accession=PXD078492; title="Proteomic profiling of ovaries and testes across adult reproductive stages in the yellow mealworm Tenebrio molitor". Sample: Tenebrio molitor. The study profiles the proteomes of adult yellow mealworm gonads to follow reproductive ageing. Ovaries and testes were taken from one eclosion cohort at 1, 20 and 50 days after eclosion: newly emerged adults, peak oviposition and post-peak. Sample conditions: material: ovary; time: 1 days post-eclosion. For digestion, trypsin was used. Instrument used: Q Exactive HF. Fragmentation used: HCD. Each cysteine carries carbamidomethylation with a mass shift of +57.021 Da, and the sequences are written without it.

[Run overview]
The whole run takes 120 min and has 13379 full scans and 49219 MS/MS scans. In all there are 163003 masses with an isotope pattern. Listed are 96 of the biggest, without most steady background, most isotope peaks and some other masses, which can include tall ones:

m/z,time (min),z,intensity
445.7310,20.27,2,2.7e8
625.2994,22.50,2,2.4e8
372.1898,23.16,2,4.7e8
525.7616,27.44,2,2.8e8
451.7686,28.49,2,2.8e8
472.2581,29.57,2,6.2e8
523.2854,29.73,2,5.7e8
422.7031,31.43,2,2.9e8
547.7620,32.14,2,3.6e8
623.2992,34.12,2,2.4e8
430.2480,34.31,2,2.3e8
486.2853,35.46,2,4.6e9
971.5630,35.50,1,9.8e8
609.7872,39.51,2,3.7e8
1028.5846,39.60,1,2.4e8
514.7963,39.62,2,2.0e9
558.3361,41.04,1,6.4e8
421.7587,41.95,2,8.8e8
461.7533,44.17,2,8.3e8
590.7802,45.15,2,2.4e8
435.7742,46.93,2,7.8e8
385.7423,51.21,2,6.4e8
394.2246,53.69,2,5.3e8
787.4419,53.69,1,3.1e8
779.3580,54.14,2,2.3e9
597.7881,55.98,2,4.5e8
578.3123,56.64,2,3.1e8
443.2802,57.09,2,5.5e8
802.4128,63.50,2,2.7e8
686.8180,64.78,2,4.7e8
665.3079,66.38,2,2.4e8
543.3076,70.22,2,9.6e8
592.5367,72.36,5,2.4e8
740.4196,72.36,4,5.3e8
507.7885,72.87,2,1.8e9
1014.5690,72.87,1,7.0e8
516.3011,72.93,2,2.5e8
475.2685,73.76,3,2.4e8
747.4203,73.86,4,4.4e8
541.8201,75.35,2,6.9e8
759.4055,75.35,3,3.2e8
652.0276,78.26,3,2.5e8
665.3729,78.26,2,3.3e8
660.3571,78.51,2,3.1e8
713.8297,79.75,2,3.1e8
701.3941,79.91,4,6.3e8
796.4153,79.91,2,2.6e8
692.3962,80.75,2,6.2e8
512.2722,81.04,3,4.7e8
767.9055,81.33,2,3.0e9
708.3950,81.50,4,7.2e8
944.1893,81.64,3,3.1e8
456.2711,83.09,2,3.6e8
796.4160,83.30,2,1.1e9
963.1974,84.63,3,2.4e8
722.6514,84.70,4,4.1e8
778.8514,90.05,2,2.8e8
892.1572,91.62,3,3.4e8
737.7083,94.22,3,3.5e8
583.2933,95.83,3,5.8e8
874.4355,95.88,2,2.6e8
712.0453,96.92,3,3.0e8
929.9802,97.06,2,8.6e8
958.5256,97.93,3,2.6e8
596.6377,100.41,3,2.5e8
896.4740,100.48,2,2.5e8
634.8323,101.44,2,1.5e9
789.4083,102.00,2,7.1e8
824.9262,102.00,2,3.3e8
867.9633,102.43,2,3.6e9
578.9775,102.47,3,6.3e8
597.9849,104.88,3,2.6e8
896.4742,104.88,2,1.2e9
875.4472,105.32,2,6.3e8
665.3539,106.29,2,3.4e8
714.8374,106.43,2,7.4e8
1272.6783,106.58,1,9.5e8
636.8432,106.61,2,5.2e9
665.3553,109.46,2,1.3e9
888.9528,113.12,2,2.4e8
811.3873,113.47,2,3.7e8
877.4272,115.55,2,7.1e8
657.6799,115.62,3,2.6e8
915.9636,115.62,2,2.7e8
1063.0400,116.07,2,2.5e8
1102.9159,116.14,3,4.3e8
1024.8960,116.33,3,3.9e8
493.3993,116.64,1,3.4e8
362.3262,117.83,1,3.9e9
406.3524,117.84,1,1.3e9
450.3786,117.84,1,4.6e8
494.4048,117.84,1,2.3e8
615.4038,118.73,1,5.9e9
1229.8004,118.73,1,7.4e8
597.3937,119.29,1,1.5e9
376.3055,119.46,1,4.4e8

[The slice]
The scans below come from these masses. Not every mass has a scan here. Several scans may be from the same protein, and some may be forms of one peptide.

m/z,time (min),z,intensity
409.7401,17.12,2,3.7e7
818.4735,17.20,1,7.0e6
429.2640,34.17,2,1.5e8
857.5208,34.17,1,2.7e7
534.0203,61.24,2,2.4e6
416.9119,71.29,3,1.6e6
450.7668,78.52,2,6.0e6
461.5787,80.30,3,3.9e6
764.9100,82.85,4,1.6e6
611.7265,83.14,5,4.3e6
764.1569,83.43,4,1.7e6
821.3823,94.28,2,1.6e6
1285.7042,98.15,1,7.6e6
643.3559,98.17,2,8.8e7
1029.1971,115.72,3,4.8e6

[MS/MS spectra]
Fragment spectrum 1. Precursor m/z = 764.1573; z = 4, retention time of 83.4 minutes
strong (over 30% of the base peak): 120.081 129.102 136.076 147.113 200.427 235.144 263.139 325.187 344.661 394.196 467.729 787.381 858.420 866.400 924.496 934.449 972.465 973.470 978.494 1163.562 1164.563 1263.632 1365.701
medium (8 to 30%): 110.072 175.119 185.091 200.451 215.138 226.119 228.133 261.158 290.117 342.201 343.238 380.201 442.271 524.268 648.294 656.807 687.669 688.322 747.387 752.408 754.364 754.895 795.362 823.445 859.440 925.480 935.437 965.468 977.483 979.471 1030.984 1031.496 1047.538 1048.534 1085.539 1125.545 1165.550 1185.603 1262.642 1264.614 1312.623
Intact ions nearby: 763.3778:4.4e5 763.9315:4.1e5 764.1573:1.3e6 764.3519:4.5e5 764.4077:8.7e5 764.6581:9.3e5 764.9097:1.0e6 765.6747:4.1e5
Call: ALHDHNVFLEGTLLKPNMVTAGQSHPVK - good, 90%
Matched peaks: 110.072 immonium H, 120.081 immonium F, 129.102 y1-18, 147.113 y1, 343.238 y3, 344.661 b6^2, 394.196 b7^2, 467.729 b8^2, 524.268 b9^2, 688.322 b6, 747.387 y14^2, 752.408 y7, 787.381 b7, 823.445 y8, 924.496 y9, 934.449 b8, 1047.538 b9, 1365.701 y13

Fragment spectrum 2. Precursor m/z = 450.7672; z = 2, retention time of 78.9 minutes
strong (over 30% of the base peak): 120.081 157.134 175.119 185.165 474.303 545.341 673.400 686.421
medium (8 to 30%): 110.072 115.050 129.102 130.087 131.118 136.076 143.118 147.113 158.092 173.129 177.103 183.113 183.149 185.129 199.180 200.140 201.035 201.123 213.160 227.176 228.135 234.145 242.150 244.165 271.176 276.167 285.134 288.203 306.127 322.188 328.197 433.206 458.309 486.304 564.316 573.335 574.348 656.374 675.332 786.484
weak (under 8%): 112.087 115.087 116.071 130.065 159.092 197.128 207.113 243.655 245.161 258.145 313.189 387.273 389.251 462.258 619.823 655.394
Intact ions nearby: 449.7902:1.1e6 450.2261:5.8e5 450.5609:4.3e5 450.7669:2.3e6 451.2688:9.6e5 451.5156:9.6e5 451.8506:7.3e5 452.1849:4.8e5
Call: [Carbamyl]-ALQASVLR - good, 90%
Matched peaks: 112.087 immonium R-17, 115.050 b1, 158.092 y1-17, 175.119 y1, 200.140 a2, 228.135 b2, 258.145 internal ASV, 271.176 y2-17, 288.203 y2, 313.189 internal LQA, 328.197 a3, 387.273 y3, 474.303 y4, 545.341 y5, 655.394 y6-18, 656.374 y6-17, 673.400 y6, 786.484 y7

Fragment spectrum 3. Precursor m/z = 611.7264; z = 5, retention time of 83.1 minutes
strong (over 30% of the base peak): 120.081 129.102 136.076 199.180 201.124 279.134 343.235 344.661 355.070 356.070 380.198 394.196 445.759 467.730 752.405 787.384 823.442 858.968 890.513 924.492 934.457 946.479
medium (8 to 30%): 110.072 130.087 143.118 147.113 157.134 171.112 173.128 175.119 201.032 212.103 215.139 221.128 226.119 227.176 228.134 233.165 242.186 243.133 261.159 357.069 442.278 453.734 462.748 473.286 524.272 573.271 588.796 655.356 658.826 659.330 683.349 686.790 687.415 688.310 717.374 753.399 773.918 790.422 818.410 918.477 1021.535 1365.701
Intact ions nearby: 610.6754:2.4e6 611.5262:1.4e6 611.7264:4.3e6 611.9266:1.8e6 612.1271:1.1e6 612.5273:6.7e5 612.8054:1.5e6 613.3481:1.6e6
Call: ALHDHNVFLEGTLLKPNMVTAGQSHPVK as its M+1 isotope - good, 90%
Matched peaks: 110.072 immonium H, 120.081 immonium F, 129.102 y1-18, 130.087 y1-17, 147.113 y1, 157.134 a2, 343.235 y3, 344.661 b6^2, 394.196 b7^2, 462.748 y9^2, 467.730 b8^2, 524.272 b9^2, 588.796 b10^2, 658.826 b12-18^2, 659.330 b12-18^2 iso1, 683.349 y13^2, 688.310 b6, 752.405 y7, 787.384 b7, 823.442 y8, 924.492 y9, 934.457 b8, 1365.701 y13

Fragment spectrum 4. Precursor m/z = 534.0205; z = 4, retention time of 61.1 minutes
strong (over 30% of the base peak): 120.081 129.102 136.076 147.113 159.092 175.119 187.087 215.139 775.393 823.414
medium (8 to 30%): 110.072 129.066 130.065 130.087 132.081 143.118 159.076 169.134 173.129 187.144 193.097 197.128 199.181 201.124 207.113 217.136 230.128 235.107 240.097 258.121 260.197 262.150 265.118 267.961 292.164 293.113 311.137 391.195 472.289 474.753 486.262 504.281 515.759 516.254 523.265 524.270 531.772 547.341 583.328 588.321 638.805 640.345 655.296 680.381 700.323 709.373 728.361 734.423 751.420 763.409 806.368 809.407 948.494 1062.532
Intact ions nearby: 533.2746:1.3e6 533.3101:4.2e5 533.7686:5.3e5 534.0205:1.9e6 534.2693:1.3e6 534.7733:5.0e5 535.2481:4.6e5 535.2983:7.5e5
Call: AWGGKDENVINGQSELMKR as its M+1 isotope - good, 90%
Matched peaks: 159.092 immonium W, 175.119 y1, 230.128 a2, 258.121 b2, 474.753 y8^2, 523.265 y9-17^2, 531.772 y9^2, 547.341 y4, 588.321 y10^2, 763.409 y6, 948.494 y8, 1062.532 y9

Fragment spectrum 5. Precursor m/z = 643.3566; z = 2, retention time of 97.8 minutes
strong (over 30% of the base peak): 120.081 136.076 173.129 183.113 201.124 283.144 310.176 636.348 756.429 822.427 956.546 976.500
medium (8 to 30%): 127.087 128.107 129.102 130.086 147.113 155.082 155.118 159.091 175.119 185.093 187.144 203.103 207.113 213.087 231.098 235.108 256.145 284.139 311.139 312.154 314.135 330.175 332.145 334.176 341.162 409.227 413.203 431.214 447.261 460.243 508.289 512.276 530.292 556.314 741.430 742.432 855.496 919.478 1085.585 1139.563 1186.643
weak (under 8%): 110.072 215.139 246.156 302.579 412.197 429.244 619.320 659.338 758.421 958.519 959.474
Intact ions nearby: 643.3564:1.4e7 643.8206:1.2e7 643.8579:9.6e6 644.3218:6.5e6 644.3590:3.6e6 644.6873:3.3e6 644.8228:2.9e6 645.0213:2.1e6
Call: VTETVLSFVYK - firm, 99%
Matched peaks: 120.081 immonium F, 129.102 y1-18, 130.086 y1-17, 136.076 immonium Y, 147.113 y1, 173.129 a2, 183.113 b2-18, 201.124 b2, 203.103 internal TE-28, 207.113 internal SF-28, 213.087 internal TE-18, 231.098 internal TE, 235.108 internal SF, 310.176 y2, 312.154 b3-18, 314.135 internal TET-18, 332.145 internal TET, 334.176 internal SFV, 413.203 b4-18, 431.214 b4, 447.261 internal VLSF, 512.276 b5-18, 556.314 y4, 756.429 y6, 855.496 y7, 956.546 y8, 958.519 b9-18, 1085.585 y9, 1186.643 y10

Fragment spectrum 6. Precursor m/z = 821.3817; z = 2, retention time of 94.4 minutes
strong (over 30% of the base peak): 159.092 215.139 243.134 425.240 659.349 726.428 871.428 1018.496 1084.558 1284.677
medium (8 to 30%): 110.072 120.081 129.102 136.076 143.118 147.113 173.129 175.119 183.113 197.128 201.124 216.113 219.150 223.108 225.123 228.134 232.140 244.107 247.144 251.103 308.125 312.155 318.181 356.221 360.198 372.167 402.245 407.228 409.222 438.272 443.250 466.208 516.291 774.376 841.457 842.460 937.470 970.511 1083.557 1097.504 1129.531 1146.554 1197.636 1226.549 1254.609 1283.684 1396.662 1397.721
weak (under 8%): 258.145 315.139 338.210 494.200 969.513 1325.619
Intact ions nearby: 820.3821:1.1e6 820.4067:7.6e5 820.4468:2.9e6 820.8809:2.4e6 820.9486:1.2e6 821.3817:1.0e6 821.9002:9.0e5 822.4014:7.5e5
Call: SYGWQFPDQENIR as its M+2 isotope - firm, 99%
Matched peaks: 120.081 immonium F, 136.076 immonium Y, 159.092 immonium W, 175.119 y1, 223.108 a2, 251.103 b2, 308.125 b3, 372.167 internal GWQ, 402.245 y3, 466.208 a4, 494.200 b4, 659.349 y5, 774.376 y6, 871.428 y7, 1018.496 y8, 1129.531 y9-17, 1146.554 y9

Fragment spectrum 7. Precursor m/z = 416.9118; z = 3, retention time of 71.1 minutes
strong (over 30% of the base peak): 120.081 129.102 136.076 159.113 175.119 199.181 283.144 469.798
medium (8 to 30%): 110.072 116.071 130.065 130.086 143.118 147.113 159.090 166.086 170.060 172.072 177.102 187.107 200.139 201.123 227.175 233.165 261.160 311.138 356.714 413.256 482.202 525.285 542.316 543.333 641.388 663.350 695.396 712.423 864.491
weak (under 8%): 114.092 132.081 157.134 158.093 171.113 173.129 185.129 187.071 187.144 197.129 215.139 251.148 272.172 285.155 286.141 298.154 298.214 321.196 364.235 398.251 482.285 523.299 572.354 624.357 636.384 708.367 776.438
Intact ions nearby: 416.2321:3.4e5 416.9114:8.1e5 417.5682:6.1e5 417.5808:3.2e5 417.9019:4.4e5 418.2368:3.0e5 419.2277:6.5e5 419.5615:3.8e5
Call: YFLIAVGGRPR - firm, 99%
Matched peaks: 120.081 immonium F, 136.076 immonium Y, 143.118 internal AV-28, 157.134 internal IA-28, 158.093 y1-17, 171.113 internal AV, 175.119 y1, 185.129 internal IA, 199.181 internal LI-28, 227.175 internal LI, 233.165 internal FL-28, 261.160 internal FL, 272.172 y2, 283.144 a2, 285.155 internal AVGG, 298.214 internal LIA, 311.138 b2, 321.196 y6^2, 356.714 y7^2, 413.256 y8^2, 469.798 y9^2, 525.285 y5-17, 542.316 y5, 543.333 y10^2, 624.357 y6-17, 641.388 y6, 695.396 y7-17, 712.423 y7

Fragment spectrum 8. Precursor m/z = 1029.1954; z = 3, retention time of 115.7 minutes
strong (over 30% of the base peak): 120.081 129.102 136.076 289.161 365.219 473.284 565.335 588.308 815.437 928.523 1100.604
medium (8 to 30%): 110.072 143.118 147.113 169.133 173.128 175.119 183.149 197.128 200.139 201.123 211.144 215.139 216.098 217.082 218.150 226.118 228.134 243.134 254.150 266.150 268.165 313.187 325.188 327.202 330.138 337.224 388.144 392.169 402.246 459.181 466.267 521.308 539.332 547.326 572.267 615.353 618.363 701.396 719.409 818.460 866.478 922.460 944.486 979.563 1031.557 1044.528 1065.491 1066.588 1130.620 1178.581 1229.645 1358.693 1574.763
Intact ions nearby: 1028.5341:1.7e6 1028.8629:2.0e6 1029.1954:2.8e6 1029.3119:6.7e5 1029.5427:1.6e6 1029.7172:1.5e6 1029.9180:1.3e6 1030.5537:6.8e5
Call: TVPPAVPGVTFLSGGQSEEEATINLDAINR as its M+3 isotope - good, 95%; alternatively TVPPAVPGVTFLSGGQ[Deamidated]SEEEATINLDAINR as its M+2 isotope - speculative, 5%
Either deamidation, or the instrument picked a heavier isotope.
Matched peaks, taking the likeliest candidate: 120.081 immonium F, 169.133 internal VP-28, 173.128 a2, 175.119 y1, 197.128 internal VP, 200.139 internal IN-28, 201.123 b2, 215.139 internal TI, 216.098 internal QS, 217.082 internal SE, 228.134 internal IN, 254.150 internal VPG, 266.150 internal PPA, 268.165 internal PAV, 289.161 y2, 325.188 internal AVPG, 365.219 internal VPPA, 402.246 y3, 466.267 b5, 473.284 y4, 521.308 internal PAVPGV, 547.326 b6-18, 565.335 b6, 588.308 y5, 615.353 internal PGVTFL, 701.396 y6, 719.409 b8, 815.437 y7, 928.523 y8, 1066.588 b11, 1100.604 y10, 1229.645 y11, 1358.693 y12, 1574.763 y14

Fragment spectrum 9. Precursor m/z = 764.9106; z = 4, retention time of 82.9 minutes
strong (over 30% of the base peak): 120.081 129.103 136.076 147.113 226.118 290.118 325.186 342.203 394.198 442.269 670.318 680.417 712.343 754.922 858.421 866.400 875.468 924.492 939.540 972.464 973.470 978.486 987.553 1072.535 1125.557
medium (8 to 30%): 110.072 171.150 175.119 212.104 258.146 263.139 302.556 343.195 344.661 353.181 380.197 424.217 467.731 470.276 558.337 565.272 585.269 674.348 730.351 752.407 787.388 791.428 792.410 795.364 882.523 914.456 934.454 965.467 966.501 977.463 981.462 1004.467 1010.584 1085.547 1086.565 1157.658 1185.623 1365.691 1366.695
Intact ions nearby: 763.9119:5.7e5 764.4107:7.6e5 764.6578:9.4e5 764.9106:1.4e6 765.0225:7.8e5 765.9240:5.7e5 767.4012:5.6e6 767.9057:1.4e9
Call: ALHDHNVFLEGTLLKPNMVTAGQSHPVK as its M+3 isotope - good, 90%
Matched peaks: 110.072 immonium H, 120.081 immonium F, 129.103 y1-18, 147.113 y1, 344.661 b6^2, 394.198 b7^2, 467.731 b8^2, 670.318 b6-18, 674.348 y13-18^2, 752.407 y7, 787.388 b7, 924.492 y9, 934.454 b8, 1365.691 y13, 1366.695 y25^2

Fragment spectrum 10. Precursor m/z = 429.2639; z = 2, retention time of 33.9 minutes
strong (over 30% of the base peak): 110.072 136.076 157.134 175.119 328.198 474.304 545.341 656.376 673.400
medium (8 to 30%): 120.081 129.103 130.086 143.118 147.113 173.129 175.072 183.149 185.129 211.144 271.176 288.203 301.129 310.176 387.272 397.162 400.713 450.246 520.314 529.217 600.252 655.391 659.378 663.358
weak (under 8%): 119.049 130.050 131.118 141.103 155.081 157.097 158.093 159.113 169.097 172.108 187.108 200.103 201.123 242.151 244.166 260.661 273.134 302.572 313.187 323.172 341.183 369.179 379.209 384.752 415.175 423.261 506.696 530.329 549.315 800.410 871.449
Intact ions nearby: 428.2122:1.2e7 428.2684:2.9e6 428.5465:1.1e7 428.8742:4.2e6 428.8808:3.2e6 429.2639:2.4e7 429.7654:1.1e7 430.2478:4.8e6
Relative to scan 2, the neutral mass is about 43.01 Da lighter. The peaks in common include that scan's y1, y2, y3, y4, y5 and y6. Shifted by that mass: scan 2's b2 to 185.129.
Call: ALQASVLR - firm, 99%
Matched peaks: 157.134 a2, 158.093 y1-17, 159.113 internal SV-28, 169.097 internal SV-18, 172.108 internal QA-28, 175.119 y1, 185.129 b2, 187.108 internal SV, 200.103 internal QA, 242.151 internal LQ, 271.176 y2-17, 288.203 y2, 313.187 b3, 328.198 y6-18^2, 387.272 y3, 474.304 y4, 545.341 y5, 655.391 y6-18, 656.376 y6-17, 673.400 y6
Another precursor seems to contribute: HYNNAYPLYK, charge 3, m/z 428.21; its peaks: 147.113 y1, 301.129 b2, 310.176 y2, 415.175 b3, 423.261 y3, 520.314 y4, 529.217 b4, 600.252 b5

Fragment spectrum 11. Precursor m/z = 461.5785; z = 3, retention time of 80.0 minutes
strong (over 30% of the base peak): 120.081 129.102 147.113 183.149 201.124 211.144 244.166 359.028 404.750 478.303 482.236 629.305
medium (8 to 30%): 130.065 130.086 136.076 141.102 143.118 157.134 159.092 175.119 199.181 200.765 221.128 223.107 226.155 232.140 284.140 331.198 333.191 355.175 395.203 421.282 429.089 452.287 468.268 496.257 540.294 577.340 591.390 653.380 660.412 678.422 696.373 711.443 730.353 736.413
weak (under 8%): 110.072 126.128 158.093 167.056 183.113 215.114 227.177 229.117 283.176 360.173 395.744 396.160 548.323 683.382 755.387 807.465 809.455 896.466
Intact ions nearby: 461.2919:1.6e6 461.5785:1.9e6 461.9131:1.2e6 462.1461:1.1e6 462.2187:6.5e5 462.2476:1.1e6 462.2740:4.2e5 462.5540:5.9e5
Call: unknown

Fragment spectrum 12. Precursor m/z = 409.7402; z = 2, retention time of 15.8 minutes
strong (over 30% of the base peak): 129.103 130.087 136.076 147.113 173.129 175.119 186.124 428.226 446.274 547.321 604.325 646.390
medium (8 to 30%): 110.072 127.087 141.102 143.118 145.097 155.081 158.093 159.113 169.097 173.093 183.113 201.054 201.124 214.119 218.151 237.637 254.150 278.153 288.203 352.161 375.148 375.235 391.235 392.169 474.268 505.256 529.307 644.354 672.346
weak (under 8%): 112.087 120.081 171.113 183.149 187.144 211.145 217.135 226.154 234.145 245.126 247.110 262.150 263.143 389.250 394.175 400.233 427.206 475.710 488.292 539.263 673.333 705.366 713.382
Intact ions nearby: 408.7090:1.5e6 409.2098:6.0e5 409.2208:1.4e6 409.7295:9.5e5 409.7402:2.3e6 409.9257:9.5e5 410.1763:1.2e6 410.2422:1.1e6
Call: ATVTALSR - firm, 99%
Matched peaks: 112.087 immonium R-17, 145.097 a2, 155.081 b2-18, 158.093 y1-17, 173.093 b2, 175.119 y1, 245.126 y2-17, 254.150 b3-18, 262.150 y2, 375.235 y3, 446.274 y4, 529.307 y5-18, 547.321 y5, 646.390 y6

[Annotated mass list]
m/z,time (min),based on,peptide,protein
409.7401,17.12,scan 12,ATVTALSR,Fructose-bisphosphate aldolase (A0A8J6LDK0)
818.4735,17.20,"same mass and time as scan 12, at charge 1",ATVTALSR,Fructose-bisphosphate aldolase (A0A8J6LDK0)
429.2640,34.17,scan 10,ALQASVLR,Fructose-bisphosphate aldolase (A0A8J6LDK0)
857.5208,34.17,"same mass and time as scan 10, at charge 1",ALQASVLR,Fructose-bisphosphate aldolase (A0A8J6LDK0)
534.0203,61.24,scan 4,AWGGKDENVINGQSELMKR as its M+1 isotope,Fructose-bisphosphate aldolase (A0A8J6LDK0)
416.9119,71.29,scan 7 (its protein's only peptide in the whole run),YFLIAVGGRPR,thioredoxin-disulfide reductase (NADPH) (A0A8J6L813) (rests on one peptide)
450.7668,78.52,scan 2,[Carbamyl]-ALQASVLR,Fructose-bisphosphate aldolase (A0A8J6LDK0)
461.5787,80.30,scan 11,unassigned,-
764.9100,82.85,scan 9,ALHDHNVFLEGTLLKPNMVTAGQSHPVK as its M+3 isotope,Fructose-bisphosphate aldolase (A0A8J6LDK0)
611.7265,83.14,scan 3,ALHDHNVFLEGTLLKPNMVTAGQSHPVK as its M+1 isotope,Fructose-bisphosphate aldolase (A0A8J6LDK0)
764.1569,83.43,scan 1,ALHDHNVFLEGTLLKPNMVTAGQSHPVK,Fructose-bisphosphate aldolase (A0A8J6LDK0)
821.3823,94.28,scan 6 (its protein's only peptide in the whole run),SYGWQFPDQENIR as its M+2 isotope,thioredoxin-disulfide reductase (NADPH) (A0A8J6L813) (rests on one peptide)
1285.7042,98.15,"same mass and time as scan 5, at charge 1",VTETVLSFVYK,Fructose-bisphosphate aldolase (A0A8J6LDK0)
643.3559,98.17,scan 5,VTETVLSFVYK,Fructose-bisphosphate aldolase (A0A8J6LDK0)
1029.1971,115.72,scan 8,TVPPAVPGVTFLSGGQSEEEATINLDAINR as its M+3 isotope,Fructose-bisphosphate aldolase (A0A8J6LDK0)

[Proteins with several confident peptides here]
- Scans 1, 2, 3, 4, 5, 8, 9, 10 and 12: 6 peptides of Fructose-bisphosphate aldolase (GEV33_013695, A0A8J6LDK0). These scans cover residues 528-566, 575-612 and 628-654 of its 878 residues.
- Scans 6 and 7: 2 peptides of thioredoxin-disulfide reductase (NADPH) (GEV33_012604, A0A8J6L813). These scans cover residues 85-97 and 157-167 of its 495 residues.